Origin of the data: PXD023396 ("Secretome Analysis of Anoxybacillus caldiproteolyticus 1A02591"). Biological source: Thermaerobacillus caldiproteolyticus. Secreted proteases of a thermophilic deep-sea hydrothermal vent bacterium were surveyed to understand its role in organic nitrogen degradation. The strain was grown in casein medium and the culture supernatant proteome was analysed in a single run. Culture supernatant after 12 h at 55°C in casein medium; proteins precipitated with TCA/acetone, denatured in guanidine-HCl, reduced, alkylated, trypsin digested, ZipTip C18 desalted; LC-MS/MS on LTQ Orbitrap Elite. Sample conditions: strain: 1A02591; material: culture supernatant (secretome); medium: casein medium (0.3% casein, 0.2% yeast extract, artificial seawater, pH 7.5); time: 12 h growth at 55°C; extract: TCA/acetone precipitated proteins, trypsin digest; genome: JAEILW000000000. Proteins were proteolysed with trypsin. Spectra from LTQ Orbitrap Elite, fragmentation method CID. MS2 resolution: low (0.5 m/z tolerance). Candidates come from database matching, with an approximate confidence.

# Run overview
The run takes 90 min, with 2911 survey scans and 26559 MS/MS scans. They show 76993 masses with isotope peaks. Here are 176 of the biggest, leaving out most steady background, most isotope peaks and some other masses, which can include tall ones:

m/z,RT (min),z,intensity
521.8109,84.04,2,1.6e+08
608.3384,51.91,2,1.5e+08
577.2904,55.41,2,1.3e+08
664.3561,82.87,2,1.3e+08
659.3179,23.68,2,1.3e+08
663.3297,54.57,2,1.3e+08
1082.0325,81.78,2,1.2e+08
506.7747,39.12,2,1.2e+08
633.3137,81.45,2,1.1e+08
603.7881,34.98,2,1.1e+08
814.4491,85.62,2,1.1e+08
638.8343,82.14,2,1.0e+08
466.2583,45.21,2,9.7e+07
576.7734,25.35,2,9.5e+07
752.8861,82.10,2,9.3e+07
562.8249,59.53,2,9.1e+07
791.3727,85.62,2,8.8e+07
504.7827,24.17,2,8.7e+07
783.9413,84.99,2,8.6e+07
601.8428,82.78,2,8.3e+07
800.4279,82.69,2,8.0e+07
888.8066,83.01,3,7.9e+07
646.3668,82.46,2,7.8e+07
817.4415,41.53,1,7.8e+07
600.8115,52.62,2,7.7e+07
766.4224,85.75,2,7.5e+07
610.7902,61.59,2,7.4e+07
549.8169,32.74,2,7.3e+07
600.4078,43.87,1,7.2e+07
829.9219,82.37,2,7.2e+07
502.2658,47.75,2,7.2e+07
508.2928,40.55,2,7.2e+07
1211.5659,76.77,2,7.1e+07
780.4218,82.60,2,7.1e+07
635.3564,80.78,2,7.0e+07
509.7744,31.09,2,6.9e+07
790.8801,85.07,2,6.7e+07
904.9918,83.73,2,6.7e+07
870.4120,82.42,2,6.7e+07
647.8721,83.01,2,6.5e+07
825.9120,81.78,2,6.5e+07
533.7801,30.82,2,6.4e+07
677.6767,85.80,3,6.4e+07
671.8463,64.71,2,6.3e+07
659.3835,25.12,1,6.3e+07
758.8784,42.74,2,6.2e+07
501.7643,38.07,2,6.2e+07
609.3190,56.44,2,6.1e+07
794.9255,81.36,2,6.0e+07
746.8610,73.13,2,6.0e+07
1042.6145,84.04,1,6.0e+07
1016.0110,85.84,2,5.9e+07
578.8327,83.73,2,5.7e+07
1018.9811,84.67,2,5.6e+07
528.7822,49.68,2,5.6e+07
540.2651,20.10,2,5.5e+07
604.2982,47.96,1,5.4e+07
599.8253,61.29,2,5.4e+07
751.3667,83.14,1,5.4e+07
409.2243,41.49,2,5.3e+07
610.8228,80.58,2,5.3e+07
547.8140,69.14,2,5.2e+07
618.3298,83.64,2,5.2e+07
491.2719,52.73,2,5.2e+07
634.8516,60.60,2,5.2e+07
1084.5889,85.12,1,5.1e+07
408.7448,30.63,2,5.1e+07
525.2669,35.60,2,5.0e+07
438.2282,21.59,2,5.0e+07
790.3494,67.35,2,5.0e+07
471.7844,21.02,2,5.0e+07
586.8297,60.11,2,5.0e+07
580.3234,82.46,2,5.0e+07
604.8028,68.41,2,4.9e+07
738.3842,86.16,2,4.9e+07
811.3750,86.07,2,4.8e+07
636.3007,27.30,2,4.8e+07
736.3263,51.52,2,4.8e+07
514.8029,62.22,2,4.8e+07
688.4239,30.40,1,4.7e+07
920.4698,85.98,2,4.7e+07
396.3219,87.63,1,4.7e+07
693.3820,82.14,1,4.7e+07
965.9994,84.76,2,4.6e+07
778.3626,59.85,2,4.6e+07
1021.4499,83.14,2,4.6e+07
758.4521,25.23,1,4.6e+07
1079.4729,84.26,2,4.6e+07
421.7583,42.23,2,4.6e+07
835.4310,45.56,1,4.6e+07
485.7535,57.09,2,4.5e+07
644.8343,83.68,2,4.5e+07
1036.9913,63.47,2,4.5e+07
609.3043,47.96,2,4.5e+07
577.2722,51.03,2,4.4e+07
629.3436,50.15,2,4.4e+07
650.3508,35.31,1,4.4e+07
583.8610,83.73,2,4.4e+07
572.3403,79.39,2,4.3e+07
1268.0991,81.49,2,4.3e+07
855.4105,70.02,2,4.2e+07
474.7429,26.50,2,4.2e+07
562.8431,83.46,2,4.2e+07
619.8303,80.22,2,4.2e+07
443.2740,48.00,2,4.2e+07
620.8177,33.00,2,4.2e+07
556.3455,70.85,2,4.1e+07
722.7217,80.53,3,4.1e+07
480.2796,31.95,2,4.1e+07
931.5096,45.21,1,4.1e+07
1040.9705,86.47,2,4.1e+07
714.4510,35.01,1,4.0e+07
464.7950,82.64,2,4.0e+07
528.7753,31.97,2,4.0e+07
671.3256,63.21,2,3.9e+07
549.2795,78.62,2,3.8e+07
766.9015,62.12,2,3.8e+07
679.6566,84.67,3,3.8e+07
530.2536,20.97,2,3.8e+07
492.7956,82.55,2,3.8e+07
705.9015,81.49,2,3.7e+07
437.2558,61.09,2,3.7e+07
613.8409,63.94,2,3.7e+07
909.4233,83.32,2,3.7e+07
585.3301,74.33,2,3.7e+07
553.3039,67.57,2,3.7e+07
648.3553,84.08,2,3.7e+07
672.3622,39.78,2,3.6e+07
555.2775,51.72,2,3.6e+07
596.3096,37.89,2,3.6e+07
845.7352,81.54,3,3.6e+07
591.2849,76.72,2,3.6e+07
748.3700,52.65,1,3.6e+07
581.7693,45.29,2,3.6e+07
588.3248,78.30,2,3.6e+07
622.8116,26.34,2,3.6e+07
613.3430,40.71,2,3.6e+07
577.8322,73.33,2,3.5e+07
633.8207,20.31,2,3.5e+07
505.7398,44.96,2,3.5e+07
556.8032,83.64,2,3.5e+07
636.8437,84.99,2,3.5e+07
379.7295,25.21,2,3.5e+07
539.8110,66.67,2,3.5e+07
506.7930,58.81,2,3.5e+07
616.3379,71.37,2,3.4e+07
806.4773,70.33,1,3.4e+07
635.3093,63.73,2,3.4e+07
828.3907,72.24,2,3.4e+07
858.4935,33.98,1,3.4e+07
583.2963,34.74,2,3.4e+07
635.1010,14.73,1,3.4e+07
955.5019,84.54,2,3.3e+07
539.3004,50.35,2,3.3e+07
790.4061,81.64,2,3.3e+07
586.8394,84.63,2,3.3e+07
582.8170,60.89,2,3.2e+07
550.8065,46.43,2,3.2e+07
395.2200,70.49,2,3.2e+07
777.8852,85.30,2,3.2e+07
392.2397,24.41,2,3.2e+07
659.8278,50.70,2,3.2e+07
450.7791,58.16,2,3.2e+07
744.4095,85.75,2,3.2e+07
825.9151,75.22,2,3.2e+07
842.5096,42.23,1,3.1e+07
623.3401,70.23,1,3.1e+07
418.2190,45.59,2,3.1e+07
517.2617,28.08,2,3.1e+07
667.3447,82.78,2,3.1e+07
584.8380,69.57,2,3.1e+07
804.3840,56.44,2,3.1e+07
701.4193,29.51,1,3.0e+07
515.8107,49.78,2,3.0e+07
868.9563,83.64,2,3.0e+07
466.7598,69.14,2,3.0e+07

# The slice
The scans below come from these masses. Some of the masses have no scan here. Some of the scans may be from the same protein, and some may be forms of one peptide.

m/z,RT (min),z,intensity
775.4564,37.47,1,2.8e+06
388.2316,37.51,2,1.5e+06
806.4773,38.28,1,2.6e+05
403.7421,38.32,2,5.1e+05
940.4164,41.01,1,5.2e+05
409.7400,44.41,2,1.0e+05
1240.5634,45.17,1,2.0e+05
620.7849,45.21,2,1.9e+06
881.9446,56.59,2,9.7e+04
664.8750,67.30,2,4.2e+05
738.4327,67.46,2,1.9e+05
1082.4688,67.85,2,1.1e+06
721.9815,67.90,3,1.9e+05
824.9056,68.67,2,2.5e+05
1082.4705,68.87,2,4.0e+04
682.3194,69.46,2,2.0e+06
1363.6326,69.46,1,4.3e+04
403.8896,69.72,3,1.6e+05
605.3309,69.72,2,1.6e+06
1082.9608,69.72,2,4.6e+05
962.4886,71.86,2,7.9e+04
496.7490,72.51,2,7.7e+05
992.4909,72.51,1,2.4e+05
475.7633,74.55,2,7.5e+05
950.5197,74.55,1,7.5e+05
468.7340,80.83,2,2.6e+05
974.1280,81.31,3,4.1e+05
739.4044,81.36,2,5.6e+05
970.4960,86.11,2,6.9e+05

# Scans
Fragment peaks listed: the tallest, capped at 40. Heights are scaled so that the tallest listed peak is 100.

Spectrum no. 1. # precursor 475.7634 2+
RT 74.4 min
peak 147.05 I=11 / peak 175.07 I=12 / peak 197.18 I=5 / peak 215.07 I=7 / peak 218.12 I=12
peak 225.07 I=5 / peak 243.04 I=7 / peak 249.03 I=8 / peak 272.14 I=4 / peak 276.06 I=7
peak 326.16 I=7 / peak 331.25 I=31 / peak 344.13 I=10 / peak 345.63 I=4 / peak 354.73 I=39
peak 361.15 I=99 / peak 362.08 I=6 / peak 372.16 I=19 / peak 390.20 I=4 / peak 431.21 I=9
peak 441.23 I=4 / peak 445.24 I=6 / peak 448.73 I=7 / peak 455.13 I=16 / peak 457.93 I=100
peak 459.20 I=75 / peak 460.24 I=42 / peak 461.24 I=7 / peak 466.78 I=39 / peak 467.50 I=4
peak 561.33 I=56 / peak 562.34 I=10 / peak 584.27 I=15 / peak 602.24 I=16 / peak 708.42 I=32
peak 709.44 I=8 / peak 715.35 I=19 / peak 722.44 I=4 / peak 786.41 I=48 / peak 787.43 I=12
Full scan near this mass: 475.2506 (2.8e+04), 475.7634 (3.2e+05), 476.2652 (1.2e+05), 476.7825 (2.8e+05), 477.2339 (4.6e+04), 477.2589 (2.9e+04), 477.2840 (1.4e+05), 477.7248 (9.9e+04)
Marked peaks: {"y1 +K": 147.05, "y2 +A": 218.12, "y3 +L": 331.25, "y4 +E": 460.24, "y5 +T": 561.33, "y6 +F": 708.42, "y6^2": 354.73, "b2 +EL": 243.04, "b3 +F": 390.20, "y5-18^2": 272.14, "b2-18": 225.07, "b3-18": 372.16, "b5-18": 602.24, "b6-18": 715.35, "b7-18": 786.41, "a2": 215.07, "precursor-18^2": 466.78, "y4 iso1": 461.24, "y5 iso1": 562.34, "y6 iso1": 709.44, "b7-18 iso1": 787.43}
Likeliest peptide: ELFTELAK [99%]
Source protein: DegV family protein with EDD domain (HNR31_001663, A0A7V9Z6C9, Thermaerobacillus caldiproteolyticus)

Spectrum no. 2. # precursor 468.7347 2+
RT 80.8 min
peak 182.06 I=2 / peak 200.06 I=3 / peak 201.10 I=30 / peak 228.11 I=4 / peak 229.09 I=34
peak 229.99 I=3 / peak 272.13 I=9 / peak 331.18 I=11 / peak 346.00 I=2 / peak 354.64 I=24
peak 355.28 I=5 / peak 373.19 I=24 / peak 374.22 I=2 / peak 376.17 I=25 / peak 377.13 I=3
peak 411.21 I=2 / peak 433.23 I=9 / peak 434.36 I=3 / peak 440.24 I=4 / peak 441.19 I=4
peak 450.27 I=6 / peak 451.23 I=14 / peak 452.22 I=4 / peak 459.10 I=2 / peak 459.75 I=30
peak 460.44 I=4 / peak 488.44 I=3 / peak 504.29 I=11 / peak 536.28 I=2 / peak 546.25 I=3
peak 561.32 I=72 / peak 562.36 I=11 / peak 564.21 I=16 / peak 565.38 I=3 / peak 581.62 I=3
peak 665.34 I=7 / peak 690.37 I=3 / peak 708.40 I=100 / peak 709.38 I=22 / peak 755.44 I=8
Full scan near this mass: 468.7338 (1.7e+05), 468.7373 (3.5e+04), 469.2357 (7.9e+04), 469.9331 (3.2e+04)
Marked peaks: {"y2 +PR": 272.13, "y3 +T": 373.19, "y4 +M": 504.29, "y5 +G": 561.32, "y6 +F": 708.40, "y6^2": 354.64, "y7^2 +L": 411.21, "b2 +DL": 229.09, "b3 +F": 376.17, "b4 +G": 433.23, "b5 +M": 564.21, "b6 +T": 665.34, "y6-18": 690.37, "b5-18": 546.25, "a2": 201.10, "a5": 536.28, "precursor-18^2": 459.75, "y3 iso1": 374.22, "b3 iso1": 377.13, "b4 iso1": 434.36, "y5 iso1": 562.36, "b5 iso1": 565.38, "y6 iso1": 709.38}
Likeliest peptide: DLFGMTPR [99%]
Source protein: Putative pyruvate, phosphate dikinase regulatory protein (HNR31_000268, A0A7W0BWK0, Thermaerobacillus caldiproteolyticus)

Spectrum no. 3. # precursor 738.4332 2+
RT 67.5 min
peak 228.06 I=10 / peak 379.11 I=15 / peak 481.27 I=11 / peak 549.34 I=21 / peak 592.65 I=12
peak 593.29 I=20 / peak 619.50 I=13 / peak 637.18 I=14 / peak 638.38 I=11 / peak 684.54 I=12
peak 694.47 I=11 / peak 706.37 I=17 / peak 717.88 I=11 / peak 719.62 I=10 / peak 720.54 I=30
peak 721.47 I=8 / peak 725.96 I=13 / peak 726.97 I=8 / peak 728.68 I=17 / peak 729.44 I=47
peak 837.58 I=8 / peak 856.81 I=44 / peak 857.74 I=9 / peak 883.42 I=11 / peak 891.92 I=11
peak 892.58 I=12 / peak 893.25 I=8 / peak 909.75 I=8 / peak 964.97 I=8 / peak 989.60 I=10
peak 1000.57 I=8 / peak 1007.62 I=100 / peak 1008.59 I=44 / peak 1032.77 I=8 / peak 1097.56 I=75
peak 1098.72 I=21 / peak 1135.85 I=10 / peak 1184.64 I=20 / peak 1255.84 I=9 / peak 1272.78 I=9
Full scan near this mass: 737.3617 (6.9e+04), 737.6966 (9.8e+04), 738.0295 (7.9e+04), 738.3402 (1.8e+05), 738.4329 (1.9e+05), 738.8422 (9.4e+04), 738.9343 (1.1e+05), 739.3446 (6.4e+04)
Marked peaks: {"y6": 684.54, "y9 +PLL": 1007.62, "y10 +K": 1135.85, "b2 +LN": 228.06, "b11": 1272.78, "y8-18": 892.58, "y9-18": 989.60, "b5-17": 549.34, "b11-17": 1255.84, "precursor-18^2": 729.44, "y9 iso1": 1008.59}
Likeliest peptide: LNIKPLLHVEDGK [60%]
Source protein: DegV family protein with EDD domain (HNR31_001663, A0A7V9Z6C9, Thermaerobacillus caldiproteolyticus), if the peptide is right

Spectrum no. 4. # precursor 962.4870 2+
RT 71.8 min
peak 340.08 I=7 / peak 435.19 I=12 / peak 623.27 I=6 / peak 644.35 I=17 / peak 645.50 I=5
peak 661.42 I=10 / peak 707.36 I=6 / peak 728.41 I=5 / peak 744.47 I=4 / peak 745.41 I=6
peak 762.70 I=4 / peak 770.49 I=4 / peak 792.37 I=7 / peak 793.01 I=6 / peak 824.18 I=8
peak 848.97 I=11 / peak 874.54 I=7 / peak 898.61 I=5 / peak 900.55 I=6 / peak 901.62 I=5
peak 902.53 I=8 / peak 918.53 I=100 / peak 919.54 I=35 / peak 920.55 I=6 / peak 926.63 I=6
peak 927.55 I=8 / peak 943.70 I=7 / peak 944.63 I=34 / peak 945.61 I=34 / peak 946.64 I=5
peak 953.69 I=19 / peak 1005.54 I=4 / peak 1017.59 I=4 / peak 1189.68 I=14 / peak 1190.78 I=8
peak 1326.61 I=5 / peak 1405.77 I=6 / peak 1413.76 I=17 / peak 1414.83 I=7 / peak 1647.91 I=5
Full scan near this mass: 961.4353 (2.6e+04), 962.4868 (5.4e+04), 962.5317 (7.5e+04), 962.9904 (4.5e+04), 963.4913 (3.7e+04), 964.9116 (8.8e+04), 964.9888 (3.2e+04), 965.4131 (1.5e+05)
Marked peaks: {"y6": 644.35, "y8 +EE": 902.53, "y9 +D": 1017.59, "y11 +GD": 1189.68, "y12 +H": 1326.61, "y13 +S": 1413.76, "y16^2 +IGI": 848.97, "y17^2 +V": 898.61, "b10-17": 1005.54, "b14-17": 1405.77, "b16-17": 1647.91, "b16-18^2": 824.18, "precursor-18^2": 953.69, "y6 iso1": 645.50, "y11 iso1": 1190.78, "y13 iso1": 1414.83}
Likeliest peptide: QVIGISHGDDEEAALELK [99%]
Source protein: DegV family protein with EDD domain (HNR31_001663, A0A7V9Z6C9, Thermaerobacillus caldiproteolyticus)

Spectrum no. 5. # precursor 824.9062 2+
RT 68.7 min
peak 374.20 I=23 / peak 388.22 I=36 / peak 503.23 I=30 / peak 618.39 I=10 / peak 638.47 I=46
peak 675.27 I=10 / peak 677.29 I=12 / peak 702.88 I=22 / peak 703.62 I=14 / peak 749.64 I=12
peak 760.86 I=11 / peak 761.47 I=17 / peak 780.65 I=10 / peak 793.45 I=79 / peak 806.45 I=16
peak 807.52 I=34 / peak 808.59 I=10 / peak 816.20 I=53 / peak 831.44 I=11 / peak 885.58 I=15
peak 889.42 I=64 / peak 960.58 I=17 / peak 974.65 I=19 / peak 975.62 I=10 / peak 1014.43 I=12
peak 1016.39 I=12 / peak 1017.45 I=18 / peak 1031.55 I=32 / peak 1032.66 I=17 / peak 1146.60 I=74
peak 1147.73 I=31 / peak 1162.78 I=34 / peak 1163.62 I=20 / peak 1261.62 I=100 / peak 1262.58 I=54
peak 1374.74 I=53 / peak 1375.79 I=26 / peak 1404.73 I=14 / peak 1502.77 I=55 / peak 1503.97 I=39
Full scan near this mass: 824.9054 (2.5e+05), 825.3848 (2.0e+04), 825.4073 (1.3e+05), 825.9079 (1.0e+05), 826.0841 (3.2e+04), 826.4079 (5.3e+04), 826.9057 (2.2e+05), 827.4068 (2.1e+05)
Marked peaks: {"y3 +LQK": 388.22, "y4 +D": 503.23, "y6 +GD": 675.27, "y7 +R": 831.44, "y8 +E": 960.58, "y9 +A": 1031.55, "y10 +M": 1162.78, "y11^2 +L": 638.47, "y12 +E": 1404.73, "y12^2": 702.88, "b3 +MLE": 374.20, "b8": 974.65, "b10 +GD": 1146.60, "b11 +D": 1261.62, "b12 +L": 1374.74, "b13 +Q": 1502.77, "y5 or b5": 618.39, "precursor-18^2": 816.20, "b8 iso1": 975.62, "y9 iso1": 1032.66, "b10 iso1": 1147.73, "y10 iso1": 1163.62, "b11 iso1": 1262.58, "b12 iso1": 1375.79, "b13 iso1": 1503.97}
Likeliest peptide: MLELMAERGDDLQK [99%]
Source protein: DegV family protein with EDD domain (HNR31_001663, A0A7V9Z6C9, Thermaerobacillus caldiproteolyticus)

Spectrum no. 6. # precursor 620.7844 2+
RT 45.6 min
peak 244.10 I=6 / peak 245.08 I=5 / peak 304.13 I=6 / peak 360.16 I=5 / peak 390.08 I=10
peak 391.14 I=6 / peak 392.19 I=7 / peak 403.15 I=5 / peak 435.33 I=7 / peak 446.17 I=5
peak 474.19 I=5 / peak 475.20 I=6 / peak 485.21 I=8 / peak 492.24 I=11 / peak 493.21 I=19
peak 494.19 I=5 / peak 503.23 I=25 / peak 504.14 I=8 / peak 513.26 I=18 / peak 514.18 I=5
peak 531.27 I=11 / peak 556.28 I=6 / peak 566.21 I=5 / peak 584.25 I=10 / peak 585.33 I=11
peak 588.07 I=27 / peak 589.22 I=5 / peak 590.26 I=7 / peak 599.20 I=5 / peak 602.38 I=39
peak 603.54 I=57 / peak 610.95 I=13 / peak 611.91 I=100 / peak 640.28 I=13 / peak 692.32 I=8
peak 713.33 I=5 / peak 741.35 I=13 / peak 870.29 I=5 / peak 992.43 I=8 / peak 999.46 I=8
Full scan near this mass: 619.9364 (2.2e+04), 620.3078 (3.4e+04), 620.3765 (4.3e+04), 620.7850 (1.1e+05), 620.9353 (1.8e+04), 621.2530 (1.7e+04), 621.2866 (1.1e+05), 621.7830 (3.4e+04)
Marked peaks: {"y4": 493.21, "y5 +F": 640.28, "y6 +T": 741.35, "y7 +E": 870.29, "y8 +E": 999.46, "y4-18": 475.20, "b5-17": 584.25, "precursor-18^2": 611.91, "y4 iso1": 494.19}
Likeliest peptide: QIEETFGC[Carbamidomethyl]TR [99%]
Source protein: DegV family protein with EDD domain (HNR31_001663, A0A7V9Z6C9, Thermaerobacillus caldiproteolyticus)

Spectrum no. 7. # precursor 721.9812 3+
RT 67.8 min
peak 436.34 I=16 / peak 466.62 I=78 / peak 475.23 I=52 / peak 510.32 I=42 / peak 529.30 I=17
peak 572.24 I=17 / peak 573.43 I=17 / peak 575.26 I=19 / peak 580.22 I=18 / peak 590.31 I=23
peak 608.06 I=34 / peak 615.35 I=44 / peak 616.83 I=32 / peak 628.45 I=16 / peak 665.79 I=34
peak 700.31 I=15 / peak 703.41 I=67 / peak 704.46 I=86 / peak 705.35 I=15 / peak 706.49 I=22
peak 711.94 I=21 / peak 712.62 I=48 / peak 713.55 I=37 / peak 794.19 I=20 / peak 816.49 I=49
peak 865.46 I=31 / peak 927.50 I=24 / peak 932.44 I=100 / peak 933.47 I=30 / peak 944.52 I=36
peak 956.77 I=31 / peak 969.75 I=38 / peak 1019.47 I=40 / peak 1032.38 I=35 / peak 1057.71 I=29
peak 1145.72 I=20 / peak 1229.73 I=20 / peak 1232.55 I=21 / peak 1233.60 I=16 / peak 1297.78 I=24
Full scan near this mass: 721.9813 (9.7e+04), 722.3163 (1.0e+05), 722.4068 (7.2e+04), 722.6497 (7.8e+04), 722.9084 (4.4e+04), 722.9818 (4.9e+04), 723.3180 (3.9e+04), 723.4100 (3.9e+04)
Marked peaks: {"y5": 575.26, "y6 +M": 706.49, "y8 +PE": 932.44, "y9 +S": 1019.47, "y9^2": 510.32, "b9": 1032.38, "b10 +L": 1145.72, "b10^2": 573.43, "b11 +S": 1232.55, "b11^2": 616.83, "b12^2 +P": 665.79, "b7-18": 794.19, "b11-18^2": 608.06, "y8 iso1": 933.47, "b11 iso1": 1233.60}
Likeliest peptide: YAGENNYGYLSPEMENNAK [90%]
Source protein: serine-type D-Ala-D-Ala carboxypeptidase (HNR31_003774, A0A7V9ZA98, Thermaerobacillus caldiproteolyticus)

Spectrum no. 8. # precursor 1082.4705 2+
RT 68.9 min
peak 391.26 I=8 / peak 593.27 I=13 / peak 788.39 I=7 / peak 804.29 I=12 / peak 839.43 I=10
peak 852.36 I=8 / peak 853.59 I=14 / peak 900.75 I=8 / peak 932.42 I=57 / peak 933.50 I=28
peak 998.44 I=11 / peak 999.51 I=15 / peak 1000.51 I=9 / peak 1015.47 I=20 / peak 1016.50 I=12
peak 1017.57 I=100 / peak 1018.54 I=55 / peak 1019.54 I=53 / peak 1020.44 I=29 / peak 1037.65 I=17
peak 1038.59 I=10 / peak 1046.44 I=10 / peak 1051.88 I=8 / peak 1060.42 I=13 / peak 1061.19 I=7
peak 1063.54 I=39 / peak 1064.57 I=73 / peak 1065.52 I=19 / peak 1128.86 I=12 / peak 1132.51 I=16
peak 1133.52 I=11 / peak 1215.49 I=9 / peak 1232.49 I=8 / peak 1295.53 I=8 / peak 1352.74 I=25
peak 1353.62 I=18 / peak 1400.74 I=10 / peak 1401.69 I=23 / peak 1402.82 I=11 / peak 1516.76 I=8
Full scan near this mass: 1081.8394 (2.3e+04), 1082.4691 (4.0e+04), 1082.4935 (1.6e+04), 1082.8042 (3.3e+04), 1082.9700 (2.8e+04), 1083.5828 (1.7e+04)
Marked peaks: {"y8": 932.42, "y10 +LS": 1132.51, "y11 +Y": 1295.53, "y12 +G": 1352.74, "b11": 1232.49, "b8-17": 852.36, "b9-17": 1015.47, "b11-17": 1215.49, "y8 iso1": 933.50, "b9-17 iso1": 1016.50, "y10 iso1": 1133.52, "y12 iso1": 1353.62}
Likeliest peptide: YAGENNYGYLSPEMENNAK [90%]
Source protein: serine-type D-Ala-D-Ala carboxypeptidase (HNR31_003774, A0A7V9ZA98, Thermaerobacillus caldiproteolyticus)

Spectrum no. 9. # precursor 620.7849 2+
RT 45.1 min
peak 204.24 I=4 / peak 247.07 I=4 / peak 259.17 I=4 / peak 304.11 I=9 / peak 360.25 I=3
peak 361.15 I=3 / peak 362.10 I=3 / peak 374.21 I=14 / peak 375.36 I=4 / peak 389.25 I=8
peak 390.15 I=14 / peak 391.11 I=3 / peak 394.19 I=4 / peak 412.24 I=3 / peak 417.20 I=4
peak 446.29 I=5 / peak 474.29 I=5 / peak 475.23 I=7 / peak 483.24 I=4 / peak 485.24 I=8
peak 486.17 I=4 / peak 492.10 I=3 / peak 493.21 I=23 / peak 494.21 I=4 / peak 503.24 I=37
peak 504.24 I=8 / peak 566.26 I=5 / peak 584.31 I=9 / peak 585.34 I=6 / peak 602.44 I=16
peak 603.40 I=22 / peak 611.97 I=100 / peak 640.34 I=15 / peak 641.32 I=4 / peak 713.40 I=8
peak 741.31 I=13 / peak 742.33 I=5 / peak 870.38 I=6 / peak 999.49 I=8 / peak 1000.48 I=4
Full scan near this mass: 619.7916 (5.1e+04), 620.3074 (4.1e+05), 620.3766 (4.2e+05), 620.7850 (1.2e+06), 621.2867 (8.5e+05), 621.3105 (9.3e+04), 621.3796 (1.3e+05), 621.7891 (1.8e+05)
The same precursor as scan 6. Recurring here: that scan's y4, y5, y6, y7 and y8.
Marked peaks: {"y4": 493.21, "y5 +F": 640.34, "y6 +T": 741.31, "y7 +E": 870.38, "y8 +E": 999.49, "y2-17": 259.17, "y4-18": 475.23, "b4-17": 483.24, "b5-17": 584.31, "precursor-18^2": 611.97, "y4 iso1": 494.21, "y5 iso1": 641.32, "y6 iso1": 742.33, "y8 iso1": 1000.48}
Likeliest peptide: QIEETFGC[Carbamidomethyl]TR [99%]
Source protein: DegV family protein with EDD domain (HNR31_001663, A0A7V9Z6C9, Thermaerobacillus caldiproteolyticus)

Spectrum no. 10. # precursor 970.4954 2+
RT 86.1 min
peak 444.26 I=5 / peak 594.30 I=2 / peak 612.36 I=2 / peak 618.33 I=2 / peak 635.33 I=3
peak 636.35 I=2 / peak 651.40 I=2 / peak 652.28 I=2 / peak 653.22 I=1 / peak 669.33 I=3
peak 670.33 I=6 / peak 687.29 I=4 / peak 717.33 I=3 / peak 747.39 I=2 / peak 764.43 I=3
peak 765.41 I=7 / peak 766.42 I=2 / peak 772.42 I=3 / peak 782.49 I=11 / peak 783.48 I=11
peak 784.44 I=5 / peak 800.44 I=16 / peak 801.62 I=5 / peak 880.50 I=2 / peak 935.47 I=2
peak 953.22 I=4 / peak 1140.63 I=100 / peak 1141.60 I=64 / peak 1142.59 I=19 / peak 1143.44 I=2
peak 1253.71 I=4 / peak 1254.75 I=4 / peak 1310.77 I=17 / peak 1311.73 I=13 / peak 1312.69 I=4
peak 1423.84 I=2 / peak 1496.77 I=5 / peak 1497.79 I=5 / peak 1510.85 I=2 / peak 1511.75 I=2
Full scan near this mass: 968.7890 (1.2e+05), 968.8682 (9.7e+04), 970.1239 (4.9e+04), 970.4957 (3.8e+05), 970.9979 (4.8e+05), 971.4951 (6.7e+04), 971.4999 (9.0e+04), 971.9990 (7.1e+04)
Marked peaks: {"y4": 444.26, "y6 +C[Carbamidomethyl]I": 717.33, "y9 +PYY": 1140.63, "y10 +I": 1253.71, "y11 +G": 1310.77, "y12 +L": 1423.84, "y13 +S": 1510.85, "b7": 687.29, "b8 +I": 800.44, "b13": 1496.77, "y10-18^2": 618.33, "b6-18": 612.36, "b7-18": 669.33, "b7-17": 670.33, "b8-18": 782.49, "b8-17": 783.48, "a8": 772.42, "b8-17 iso1": 784.44, "b8 iso1": 801.62, "y9 iso1": 1141.60, "y10 iso1": 1254.75, "y11 iso1": 1311.73, "b13 iso1": 1497.79}
Likeliest peptide: NSVESLGIPYYC[Carbamidomethyl]IPVTK [99%]
Source protein: Formyltetrahydrofolate deformylase (purU, A0A7V9Z888, Thermaerobacillus caldiproteolyticus)

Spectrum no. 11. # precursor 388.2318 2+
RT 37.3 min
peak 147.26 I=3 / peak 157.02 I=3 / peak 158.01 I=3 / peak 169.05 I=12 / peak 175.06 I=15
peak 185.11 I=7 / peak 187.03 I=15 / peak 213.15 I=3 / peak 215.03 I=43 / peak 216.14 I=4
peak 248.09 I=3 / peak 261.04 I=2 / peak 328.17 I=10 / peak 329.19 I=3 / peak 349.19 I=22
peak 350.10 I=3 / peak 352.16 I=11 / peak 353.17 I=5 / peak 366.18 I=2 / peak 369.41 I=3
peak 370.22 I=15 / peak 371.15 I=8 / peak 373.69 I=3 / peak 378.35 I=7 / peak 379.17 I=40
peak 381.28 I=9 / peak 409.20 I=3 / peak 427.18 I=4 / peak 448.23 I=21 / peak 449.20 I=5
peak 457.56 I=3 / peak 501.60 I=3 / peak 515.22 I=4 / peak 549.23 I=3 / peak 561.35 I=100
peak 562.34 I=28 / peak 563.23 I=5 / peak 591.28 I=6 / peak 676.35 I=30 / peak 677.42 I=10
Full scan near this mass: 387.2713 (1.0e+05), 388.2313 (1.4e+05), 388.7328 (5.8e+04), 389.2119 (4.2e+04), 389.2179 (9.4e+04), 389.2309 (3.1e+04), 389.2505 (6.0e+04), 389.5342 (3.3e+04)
Marked peaks: {"y2 +TK": 248.09, "y3 +T": 349.19, "y4 +V": 448.23, "y5 +L": 561.35, "y6 +D": 676.35, "b2 +VD": 215.03, "b3 +L": 328.17, "b4 +V": 427.18, "b4-18": 409.20, "a2": 187.03, "precursor-18^2": 379.17, "y3 iso1": 350.10, "y4 iso1": 449.20, "y5 iso1": 562.34, "y6 iso1": 677.42}
Likeliest peptide: VDLVTTK [99%]
Source protein: serine-type D-Ala-D-Ala carboxypeptidase (HNR31_003774, A0A7V9ZA98, Thermaerobacillus caldiproteolyticus)

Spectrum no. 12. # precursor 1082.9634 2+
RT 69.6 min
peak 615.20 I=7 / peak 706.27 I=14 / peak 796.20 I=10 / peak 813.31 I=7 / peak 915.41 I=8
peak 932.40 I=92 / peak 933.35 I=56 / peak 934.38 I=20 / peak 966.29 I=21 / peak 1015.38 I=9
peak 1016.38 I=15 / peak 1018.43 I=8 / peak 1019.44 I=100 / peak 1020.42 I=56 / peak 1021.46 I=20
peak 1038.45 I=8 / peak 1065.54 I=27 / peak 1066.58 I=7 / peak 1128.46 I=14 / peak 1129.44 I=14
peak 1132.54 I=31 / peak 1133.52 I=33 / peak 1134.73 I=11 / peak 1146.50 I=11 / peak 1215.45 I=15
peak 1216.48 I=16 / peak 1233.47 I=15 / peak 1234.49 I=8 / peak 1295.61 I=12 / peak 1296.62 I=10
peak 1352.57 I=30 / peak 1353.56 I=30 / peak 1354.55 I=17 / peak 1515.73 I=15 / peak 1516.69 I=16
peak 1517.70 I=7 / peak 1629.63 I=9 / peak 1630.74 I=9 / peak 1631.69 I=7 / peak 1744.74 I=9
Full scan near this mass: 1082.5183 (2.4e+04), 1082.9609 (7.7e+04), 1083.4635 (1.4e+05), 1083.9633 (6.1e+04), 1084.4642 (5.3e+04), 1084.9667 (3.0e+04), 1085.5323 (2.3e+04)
Against scan 8, this peptide measures about 0.99 Da heavier. Recurring here: that scan's y8, y10, y11 and y12.
Marked peaks: {"y6": 706.27, "y8 +PE": 932.40, "y9 +S": 1019.44, "y10 +L": 1132.54, "y11 +Y": 1295.61, "y12 +G": 1352.57, "y13 +Y": 1515.73, "y14 +N[Deamidated]": 1630.74, "y15 +N": 1744.74, "b7": 813.31, "b10 +GYL": 1146.50, "b11 +S": 1233.47, "y8-17": 915.41, "b7-17": 796.20, "b9-18": 1015.38, "b9-17": 1016.38, "b10-18": 1128.46, "b10-17": 1129.44, "b11-18": 1215.45, "b11-17": 1216.48, "y8 iso1": 933.35, "y9 iso1": 1020.42, "b11 iso1": 1234.49, "y11 iso1": 1296.62, "y12 iso1": 1353.56, "y13 iso1": 1516.69, "y14 iso1": 1631.69}
Likeliest peptide: YAGENN[Deamidated]YGYLSPEMENNAK [60%]; alternatively YAGEN[Deamidated]NYGYLSPEMENNAK [35%]
Source protein: serine-type D-Ala-D-Ala carboxypeptidase (HNR31_003774, A0A7V9ZA98, Thermaerobacillus caldiproteolyticus)

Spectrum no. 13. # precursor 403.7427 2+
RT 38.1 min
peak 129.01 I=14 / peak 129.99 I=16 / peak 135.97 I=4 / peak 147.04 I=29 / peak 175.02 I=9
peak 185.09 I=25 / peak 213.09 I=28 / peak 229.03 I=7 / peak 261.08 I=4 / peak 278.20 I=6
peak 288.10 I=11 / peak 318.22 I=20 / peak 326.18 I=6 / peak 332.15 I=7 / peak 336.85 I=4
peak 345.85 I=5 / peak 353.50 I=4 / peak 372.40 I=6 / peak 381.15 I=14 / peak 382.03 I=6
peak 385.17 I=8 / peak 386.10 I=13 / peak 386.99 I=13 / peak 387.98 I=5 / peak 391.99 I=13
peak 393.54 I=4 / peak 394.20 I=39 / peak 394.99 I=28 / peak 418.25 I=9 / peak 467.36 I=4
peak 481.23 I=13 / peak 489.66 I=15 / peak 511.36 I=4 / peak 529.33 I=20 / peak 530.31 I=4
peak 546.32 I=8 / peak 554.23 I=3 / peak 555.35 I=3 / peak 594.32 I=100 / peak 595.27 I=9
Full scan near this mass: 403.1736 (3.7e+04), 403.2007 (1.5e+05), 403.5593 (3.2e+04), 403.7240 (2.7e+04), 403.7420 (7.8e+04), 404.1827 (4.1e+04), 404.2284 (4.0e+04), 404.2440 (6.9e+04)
Marked peaks: {"y1 +K": 147.04, "y2 +N": 261.08, "y3 +G": 318.22, "y4 +Y": 481.23, "y5 +I": 594.32, "b2 +VI": 213.09, "b3 +I": 326.18, "b5 +YG": 546.32, "y1-18": 129.01, "y1-17": 129.99, "a2": 185.09, "imm. Y": 135.97, "y5 iso1": 595.27}
Likeliest peptide: VIIYGNK [98%]
Source protein: Formyltetrahydrofolate deformylase (purU, A0A7V9Z888, Thermaerobacillus caldiproteolyticus)

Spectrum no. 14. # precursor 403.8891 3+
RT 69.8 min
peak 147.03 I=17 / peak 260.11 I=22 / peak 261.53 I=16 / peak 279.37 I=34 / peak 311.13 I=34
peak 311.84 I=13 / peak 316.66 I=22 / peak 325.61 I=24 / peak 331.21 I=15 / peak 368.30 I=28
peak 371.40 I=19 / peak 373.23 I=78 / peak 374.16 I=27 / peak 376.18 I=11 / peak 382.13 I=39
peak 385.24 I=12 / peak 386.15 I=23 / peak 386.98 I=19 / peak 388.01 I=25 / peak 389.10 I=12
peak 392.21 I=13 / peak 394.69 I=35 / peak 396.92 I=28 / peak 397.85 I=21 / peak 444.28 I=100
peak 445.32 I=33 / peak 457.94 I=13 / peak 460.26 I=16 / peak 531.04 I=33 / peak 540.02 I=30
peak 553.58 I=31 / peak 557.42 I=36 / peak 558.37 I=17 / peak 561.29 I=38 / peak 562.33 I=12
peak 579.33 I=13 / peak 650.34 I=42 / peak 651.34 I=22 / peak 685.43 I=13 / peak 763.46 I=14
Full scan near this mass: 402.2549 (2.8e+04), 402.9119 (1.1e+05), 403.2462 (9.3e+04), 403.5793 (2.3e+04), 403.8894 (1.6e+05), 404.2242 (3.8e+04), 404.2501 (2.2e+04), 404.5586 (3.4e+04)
Compared with scan 1, this peptide measures about 259.13 Da heavier. Shared peaks include scan 1's y1, y3, y4 and y5.
Marked peaks: {"y1 +K": 147.03, "y3 +LA": 331.21, "y4 +E": 460.26, "y5 +T": 561.29, "y9^2": 540.02, "b2 +MK": 260.11, "b5^2 +ELF": 325.61, "b6^2 +T": 376.18, "y5 iso1": 562.33}
Likeliest peptide: MKELFTELAK [99%]
Source protein: DegV family protein with EDD domain (HNR31_001663, A0A7V9Z6C9, Thermaerobacillus caldiproteolyticus)

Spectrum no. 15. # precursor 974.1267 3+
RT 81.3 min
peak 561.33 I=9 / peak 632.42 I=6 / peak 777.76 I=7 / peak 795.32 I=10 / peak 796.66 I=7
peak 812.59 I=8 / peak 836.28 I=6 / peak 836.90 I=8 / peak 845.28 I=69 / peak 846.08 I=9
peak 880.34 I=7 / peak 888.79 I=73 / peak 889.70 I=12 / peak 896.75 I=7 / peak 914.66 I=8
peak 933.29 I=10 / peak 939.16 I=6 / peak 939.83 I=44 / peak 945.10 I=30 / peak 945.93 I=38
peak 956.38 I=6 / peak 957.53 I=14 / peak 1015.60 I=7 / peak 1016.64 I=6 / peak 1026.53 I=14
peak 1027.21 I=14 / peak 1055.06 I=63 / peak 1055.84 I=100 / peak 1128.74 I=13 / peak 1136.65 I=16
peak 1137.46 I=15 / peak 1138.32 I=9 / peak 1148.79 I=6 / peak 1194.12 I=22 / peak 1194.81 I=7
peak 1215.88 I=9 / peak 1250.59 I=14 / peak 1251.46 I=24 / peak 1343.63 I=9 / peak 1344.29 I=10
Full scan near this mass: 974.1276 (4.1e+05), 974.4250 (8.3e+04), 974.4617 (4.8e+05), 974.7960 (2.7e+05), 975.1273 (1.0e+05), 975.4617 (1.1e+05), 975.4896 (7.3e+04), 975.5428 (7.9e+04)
Marked peaks: {"y5": 561.33, "y14^2": 796.66, "y15^2 +P": 845.28, "y16^2 +S": 888.79, "y17^2 +L": 945.10, "y18^2 +Y": 1026.53, "y19^2 +G": 1055.06, "y20^2 +Y": 1136.65, "y22^2 +NN": 1250.59, "y24^2 +GE": 1343.63, "y9-17": 957.53, "b14^2 or b7-17": 795.32}
Likeliest peptide: YAGENNYGYLSPEMENNAKVDLVTTK [90%]
Source protein: serine-type D-Ala-D-Ala carboxypeptidase (HNR31_003774, A0A7V9ZA98, Thermaerobacillus caldiproteolyticus)

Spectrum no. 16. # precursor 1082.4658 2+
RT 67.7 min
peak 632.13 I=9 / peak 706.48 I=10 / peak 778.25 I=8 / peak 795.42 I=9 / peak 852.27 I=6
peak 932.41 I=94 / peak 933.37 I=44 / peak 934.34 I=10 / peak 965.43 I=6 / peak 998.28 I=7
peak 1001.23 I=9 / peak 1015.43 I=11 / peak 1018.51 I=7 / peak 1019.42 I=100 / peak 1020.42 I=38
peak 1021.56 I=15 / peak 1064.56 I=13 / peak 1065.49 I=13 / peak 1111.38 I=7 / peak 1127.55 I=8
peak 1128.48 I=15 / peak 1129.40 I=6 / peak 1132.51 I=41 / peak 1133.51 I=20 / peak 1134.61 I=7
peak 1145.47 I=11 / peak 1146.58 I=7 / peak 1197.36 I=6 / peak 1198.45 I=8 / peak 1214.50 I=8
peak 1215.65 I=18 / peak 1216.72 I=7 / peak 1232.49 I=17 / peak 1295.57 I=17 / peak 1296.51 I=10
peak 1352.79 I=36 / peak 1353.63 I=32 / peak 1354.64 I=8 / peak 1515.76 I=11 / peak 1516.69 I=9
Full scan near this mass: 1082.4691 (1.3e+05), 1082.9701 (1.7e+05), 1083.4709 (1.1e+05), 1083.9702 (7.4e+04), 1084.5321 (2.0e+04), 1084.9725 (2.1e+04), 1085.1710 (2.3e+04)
Same neutral mass as scan 7, at another charge and at about the same time. Shared peaks include that scan's b10, b11, y6, y8 and y9.
Marked peaks: {"y6": 706.48, "y8 +PE": 932.41, "y9 +S": 1019.42, "y10 +L": 1132.51, "y11 +Y": 1295.57, "y12 +G": 1352.79, "y13 +Y": 1515.76, "y17^2": 965.43, "y18^2 +A": 1001.23, "b10": 1145.47, "b11 +S": 1232.49, "b6-17": 632.13, "b7-17": 795.42, "b8-17": 852.27, "b9-17": 1015.43, "b10-18": 1127.55, "b10-17": 1128.48, "b11-18": 1214.50, "y8 iso1": 933.37, "y9 iso1": 1020.42, "b10-17 iso1": 1129.40, "y10 iso1": 1133.51, "b10 iso1": 1146.58, "y11 iso1": 1296.51, "y12 iso1": 1353.63, "y13 iso1": 1516.69}
Likeliest peptide: YAGENNYGYLSPEMENNAK [99%]
Source protein: serine-type D-Ala-D-Ala carboxypeptidase (HNR31_003774, A0A7V9ZA98, Thermaerobacillus caldiproteolyticus)

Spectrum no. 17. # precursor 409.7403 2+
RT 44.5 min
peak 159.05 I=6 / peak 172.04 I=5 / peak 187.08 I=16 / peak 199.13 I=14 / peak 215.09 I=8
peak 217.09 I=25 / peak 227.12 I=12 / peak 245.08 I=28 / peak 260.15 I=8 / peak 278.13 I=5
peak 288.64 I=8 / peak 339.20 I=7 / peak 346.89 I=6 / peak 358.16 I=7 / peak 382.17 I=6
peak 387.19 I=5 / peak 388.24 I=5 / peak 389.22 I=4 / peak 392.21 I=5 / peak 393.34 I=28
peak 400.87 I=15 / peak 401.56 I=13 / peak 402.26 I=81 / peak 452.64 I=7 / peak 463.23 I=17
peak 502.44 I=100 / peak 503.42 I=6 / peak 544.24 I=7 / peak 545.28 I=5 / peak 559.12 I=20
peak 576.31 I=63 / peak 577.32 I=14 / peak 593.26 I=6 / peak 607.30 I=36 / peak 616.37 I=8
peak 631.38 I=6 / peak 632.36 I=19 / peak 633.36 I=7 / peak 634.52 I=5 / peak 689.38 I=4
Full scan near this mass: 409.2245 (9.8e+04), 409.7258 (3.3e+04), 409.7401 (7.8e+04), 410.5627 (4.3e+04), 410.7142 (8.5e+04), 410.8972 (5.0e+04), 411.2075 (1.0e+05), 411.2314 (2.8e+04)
Marked peaks: {"y3 +RVK": 402.26, "y5 +ET": 632.36, "b2 +SV": 187.08, "a2": 159.05, "precursor-18^2": 400.87, "precursor-17^2": 401.56, "y5 iso1": 633.36}
Likeliest peptide: SVETRVK [55%]
Source protein: Glyoxylate reductase (HNR31_002424, A0A7W0C0P6, Thermaerobacillus caldiproteolyticus), if the peptide is right

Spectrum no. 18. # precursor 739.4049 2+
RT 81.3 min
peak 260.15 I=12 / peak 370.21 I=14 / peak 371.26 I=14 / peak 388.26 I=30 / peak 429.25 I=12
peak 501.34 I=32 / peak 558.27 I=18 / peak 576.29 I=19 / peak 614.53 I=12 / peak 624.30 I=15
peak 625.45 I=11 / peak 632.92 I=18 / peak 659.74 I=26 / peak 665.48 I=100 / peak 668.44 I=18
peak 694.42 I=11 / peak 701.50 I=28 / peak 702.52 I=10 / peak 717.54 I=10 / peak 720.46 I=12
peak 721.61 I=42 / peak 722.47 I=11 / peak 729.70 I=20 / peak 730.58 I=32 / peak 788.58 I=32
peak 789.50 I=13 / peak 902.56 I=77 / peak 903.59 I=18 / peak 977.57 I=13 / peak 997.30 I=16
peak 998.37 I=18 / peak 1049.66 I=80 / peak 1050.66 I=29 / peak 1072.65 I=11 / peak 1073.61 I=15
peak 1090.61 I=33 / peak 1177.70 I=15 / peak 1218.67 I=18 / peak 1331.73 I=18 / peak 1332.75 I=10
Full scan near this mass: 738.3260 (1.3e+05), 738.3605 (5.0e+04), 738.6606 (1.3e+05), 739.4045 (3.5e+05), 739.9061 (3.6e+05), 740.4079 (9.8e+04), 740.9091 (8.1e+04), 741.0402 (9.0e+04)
Marked peaks: {"y2 +LK": 260.15, "y3 +Q": 388.26, "y4 +I": 501.34, "y5 +L": 614.53, "y6 +S": 701.50, "y7 +S": 788.58, "y8 +N": 902.56, "y9 +F": 1049.66, "y10 +Q": 1177.70, "y11^2 +S": 632.92, "y12^2 +A": 668.44, "b5": 429.25, "b6 +F": 576.29, "b10": 977.57, "b11 +I": 1090.61, "b12 +Q": 1218.67, "b13 +L": 1331.73, "y3-18": 370.21, "b6-18": 558.27, "b11-18": 1072.65, "b11-17": 1073.61, "precursor-18^2": 730.58, "y6 iso1": 702.52, "y7 iso1": 789.50, "y8 iso1": 903.59, "y9 iso1": 1050.66, "b13 iso1": 1332.75}
Likeliest peptide: AAASQFNSSLIQLK [99%]
Source protein: Putative pyruvate, phosphate dikinase regulatory protein (HNR31_000268, A0A7W0BWK0, Thermaerobacillus caldiproteolyticus)

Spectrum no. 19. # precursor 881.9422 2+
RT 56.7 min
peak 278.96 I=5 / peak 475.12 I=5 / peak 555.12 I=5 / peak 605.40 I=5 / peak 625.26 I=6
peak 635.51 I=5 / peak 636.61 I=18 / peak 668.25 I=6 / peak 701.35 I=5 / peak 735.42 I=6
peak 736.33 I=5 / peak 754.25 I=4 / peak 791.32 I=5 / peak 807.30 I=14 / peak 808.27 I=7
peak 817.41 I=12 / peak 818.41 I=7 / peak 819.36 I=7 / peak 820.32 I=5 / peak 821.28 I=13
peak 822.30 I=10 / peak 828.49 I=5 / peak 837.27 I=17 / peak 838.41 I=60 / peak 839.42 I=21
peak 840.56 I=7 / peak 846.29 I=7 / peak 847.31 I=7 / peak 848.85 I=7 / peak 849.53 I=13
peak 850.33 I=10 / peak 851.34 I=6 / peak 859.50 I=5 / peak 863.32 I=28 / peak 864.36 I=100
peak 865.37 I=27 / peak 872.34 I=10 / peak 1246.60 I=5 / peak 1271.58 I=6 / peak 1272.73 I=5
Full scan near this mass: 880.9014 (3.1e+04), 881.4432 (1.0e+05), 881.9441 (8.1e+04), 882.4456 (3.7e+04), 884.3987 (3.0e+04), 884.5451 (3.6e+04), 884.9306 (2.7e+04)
Marked peaks: none
Likeliest peptide: none found

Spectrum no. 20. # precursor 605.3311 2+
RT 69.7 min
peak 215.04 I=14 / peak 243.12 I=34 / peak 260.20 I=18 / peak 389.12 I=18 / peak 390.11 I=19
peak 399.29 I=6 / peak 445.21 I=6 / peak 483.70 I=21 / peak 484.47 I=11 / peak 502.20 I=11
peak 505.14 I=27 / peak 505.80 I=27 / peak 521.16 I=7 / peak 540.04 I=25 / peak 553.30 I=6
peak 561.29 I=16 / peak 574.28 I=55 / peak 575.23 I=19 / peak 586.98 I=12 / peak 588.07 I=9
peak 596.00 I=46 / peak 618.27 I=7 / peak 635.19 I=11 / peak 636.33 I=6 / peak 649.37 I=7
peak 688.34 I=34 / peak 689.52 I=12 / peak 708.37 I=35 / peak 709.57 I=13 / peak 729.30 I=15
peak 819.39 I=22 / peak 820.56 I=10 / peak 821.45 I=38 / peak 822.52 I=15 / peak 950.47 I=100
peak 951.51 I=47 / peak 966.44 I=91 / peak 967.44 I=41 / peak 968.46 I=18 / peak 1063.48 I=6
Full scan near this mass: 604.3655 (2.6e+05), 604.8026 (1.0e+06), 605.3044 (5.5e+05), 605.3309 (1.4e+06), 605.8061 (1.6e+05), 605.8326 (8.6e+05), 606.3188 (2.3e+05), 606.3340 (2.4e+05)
Same neutral mass as scan 14, in a different charge state and at about the same time. The peaks in common include that scan's b2, y5 and y9^2.
Marked peaks: {"y5": 561.29, "y6 +F": 708.37, "y7 +L": 821.45, "y8 +E": 950.47, "y9^2 +K": 540.04, "b2 +MK": 260.20, "b3 +E": 389.12, "b4 +L": 502.20, "b5 +F": 649.37, "b9": 1063.48, "b2-17": 243.12, "precursor-18^2": 596.00, "y7 iso1": 822.52, "y8 iso1": 951.51}
Likeliest peptide: MKELFTELAK [99%]
Source protein: DegV family protein with EDD domain (HNR31_001663, A0A7V9Z6C9, Thermaerobacillus caldiproteolyticus)

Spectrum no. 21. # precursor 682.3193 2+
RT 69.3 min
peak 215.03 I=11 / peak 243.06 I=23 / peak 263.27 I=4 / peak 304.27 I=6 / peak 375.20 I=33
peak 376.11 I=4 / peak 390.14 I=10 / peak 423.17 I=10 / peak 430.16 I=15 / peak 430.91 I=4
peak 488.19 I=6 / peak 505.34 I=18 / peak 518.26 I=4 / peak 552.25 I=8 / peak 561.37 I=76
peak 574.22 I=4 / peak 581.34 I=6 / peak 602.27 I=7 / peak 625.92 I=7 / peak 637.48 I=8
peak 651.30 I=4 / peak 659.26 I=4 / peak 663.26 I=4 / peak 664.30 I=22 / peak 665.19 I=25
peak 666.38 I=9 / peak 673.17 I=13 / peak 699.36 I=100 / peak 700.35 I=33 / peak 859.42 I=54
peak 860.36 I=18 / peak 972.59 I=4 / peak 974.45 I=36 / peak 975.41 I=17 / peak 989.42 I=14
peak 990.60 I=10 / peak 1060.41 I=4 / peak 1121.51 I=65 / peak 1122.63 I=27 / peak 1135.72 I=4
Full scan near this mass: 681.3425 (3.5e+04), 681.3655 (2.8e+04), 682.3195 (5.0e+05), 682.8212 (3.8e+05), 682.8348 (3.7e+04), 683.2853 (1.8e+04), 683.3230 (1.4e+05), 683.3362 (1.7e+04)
Marked peaks: {"y2 +ER": 304.27, "y3 +A": 375.20, "y5 +NI": 602.27, "y6 +P": 699.36, "y7 +C[Carbamidomethyl]": 859.42, "y7^2": 430.16, "y8 +D": 974.45, "y9 +F": 1121.51, "y9^2": 561.37, "y10^2 +E": 625.92, "b2 +IE": 243.06, "b3 +F": 390.14, "b4 +D": 505.34, "b5 +C[Carbamidomethyl]": 665.19, "b8 +PNI": 989.42, "b9 +A": 1060.41, "y9-18^2": 552.25, "a2": 215.03, "precursor-18^2": 673.17, "y3 iso1": 376.11, "b5 iso1": 666.38, "y6 iso1": 700.35, "y7 iso1": 860.36, "y8 iso1": 975.41, "b8 iso1": 990.60, "y9 iso1": 1122.63}
Likeliest peptide: IEFDC[Carbamidomethyl]PNIAER [99%]
Source protein: Formyltetrahydrofolate deformylase (purU, A0A7V9Z888, Thermaerobacillus caldiproteolyticus)

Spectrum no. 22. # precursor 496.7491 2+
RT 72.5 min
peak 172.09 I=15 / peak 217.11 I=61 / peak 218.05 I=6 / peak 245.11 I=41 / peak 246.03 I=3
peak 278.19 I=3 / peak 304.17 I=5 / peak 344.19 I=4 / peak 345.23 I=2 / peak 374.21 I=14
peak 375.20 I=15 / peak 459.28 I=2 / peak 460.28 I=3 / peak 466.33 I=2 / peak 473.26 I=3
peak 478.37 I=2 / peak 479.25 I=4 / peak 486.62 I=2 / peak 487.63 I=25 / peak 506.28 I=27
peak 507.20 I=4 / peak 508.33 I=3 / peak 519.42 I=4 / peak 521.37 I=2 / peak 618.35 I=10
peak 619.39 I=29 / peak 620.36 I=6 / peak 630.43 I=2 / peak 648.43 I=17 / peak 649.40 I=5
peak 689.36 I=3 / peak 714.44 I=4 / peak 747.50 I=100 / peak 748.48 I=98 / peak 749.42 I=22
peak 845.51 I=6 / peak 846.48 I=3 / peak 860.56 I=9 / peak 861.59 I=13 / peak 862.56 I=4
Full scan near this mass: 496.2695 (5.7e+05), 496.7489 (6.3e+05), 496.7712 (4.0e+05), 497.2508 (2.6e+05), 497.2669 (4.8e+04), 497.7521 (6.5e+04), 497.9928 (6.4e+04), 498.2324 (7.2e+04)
Against scan 5, this peptide measures about 656.31 Da lighter. Shared peaks include that scan's b3. Moved by the same mass: scan 5's y8 to 304.17 (y2 here), y9 to 375.20 (y3 here), y10 to 506.28 (y4 here).
Marked peaks: {"y2 +ER": 304.17, "y3 +A": 375.20, "y4 +M": 506.28, "y5 +L": 619.39, "y7 +LE": 861.59, "b2 +ML": 245.11, "b3 +E": 374.21, "b5 +LM": 618.35, "b6 +A": 689.36, "a2": 217.11, "a4": 459.28, "precursor-18^2": 487.63, "y4 iso1": 507.20, "y5 iso1": 620.36, "y7 iso1": 862.56}
Likeliest peptide: MLELMAER [99%]
Source protein: DegV family protein with EDD domain (HNR31_001663, A0A7V9Z6C9, Thermaerobacillus caldiproteolyticus)

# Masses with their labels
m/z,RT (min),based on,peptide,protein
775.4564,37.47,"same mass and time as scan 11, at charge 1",VDLVTTK,serine-type D-Ala-D-Ala carboxypeptidase (A0A7V9ZA98)
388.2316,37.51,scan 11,VDLVTTK,serine-type D-Ala-D-Ala carboxypeptidase (A0A7V9ZA98)
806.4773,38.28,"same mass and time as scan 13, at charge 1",VIIYGNK,purU
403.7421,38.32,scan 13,VIIYGNK,purU
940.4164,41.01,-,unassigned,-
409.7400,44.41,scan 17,SVETRVK (uncertain),"Glyoxylate reductase (A0A7W0C0P6), if the peptide is right"
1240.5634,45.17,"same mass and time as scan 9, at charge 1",QIEETFGC[Carbamidomethyl]TR,DegV family protein with EDD domain (A0A7V9Z6C9)
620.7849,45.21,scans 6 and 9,QIEETFGC[Carbamidomethyl]TR,DegV family protein with EDD domain (A0A7V9Z6C9)
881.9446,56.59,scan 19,unassigned,-
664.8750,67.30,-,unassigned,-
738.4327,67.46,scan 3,LNIKPLLHVEDGK (uncertain),"DegV family protein with EDD domain (A0A7V9Z6C9), if the peptide is right"
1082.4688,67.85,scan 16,YAGENNYGYLSPEMENNAK,serine-type D-Ala-D-Ala carboxypeptidase (A0A7V9ZA98)
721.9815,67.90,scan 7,YAGENNYGYLSPEMENNAK,serine-type D-Ala-D-Ala carboxypeptidase (A0A7V9ZA98)
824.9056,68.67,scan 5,MLELMAERGDDLQK,DegV family protein with EDD domain (A0A7V9Z6C9)
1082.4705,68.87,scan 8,YAGENNYGYLSPEMENNAK,serine-type D-Ala-D-Ala carboxypeptidase (A0A7V9ZA98)
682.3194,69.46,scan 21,IEFDC[Carbamidomethyl]PNIAER,purU
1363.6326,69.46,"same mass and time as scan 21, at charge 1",IEFDC[Carbamidomethyl]PNIAER,purU
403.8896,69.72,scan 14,MKELFTELAK,DegV family protein with EDD domain (A0A7V9Z6C9)
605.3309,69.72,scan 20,MKELFTELAK,DegV family protein with EDD domain (A0A7V9Z6C9)
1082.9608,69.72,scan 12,YAGENN[Deamidated]YGYLSPEMENNAK (site uncertain),serine-type D-Ala-D-Ala carboxypeptidase (A0A7V9ZA98)
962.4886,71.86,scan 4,QVIGISHGDDEEAALELK,DegV family protein with EDD domain (A0A7V9Z6C9)
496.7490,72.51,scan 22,MLELMAER,DegV family protein with EDD domain (A0A7V9Z6C9)
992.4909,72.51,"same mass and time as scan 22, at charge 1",MLELMAER,DegV family protein with EDD domain (A0A7V9Z6C9)
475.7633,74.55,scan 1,ELFTELAK,DegV family protein with EDD domain (A0A7V9Z6C9)
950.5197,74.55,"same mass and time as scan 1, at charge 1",ELFTELAK,DegV family protein with EDD domain (A0A7V9Z6C9)
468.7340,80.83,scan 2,DLFGMTPR,"Putative pyruvate, phosphate dikinase regulatory protein (A0A7W0BWK0)"
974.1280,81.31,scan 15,YAGENNYGYLSPEMENNAKVDLVTTK,serine-type D-Ala-D-Ala carboxypeptidase (A0A7V9ZA98)
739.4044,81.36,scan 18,AAASQFNSSLIQLK,"Putative pyruvate, phosphate dikinase regulatory protein (A0A7W0BWK0)"
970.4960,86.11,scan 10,NSVESLGIPYYC[Carbamidomethyl]IPVTK,purU

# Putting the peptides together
- Scans 1, 4, 5, 6, 9, 14, 20 and 22: 6 peptides of DegV family protein with EDD domain (HNR31_001663, A0A7V9Z6C9, Thermaerobacillus caldiproteolyticus). These scans cover residues 68-77, 215-246 and 248-257 of its 287 residues. Scan 3 may belong here too.
- Scans 2 and 18: 2 peptides of Putative pyruvate, phosphate dikinase regulatory protein (HNR31_000268, A0A7W0BWK0, Thermaerobacillus caldiproteolyticus). These scans cover residues 23-36 and 98-105 of its 266 residues.
- Scans 7, 8, 11, 12, 15 and 16: 3 peptides of serine-type D-Ala-D-Ala carboxypeptidase (HNR31_003774, A0A7V9ZA98, Thermaerobacillus caldiproteolyticus). These scans cover residues 392-417 of its 451 residues.
- Scans 10, 13 and 21: 3 peptides of Formyltetrahydrofolate deformylase (purU, A0A7V9Z888, Thermaerobacillus caldiproteolyticus). These scans cover residues 66-76, 145-161 and 289-295 of its 300 residues.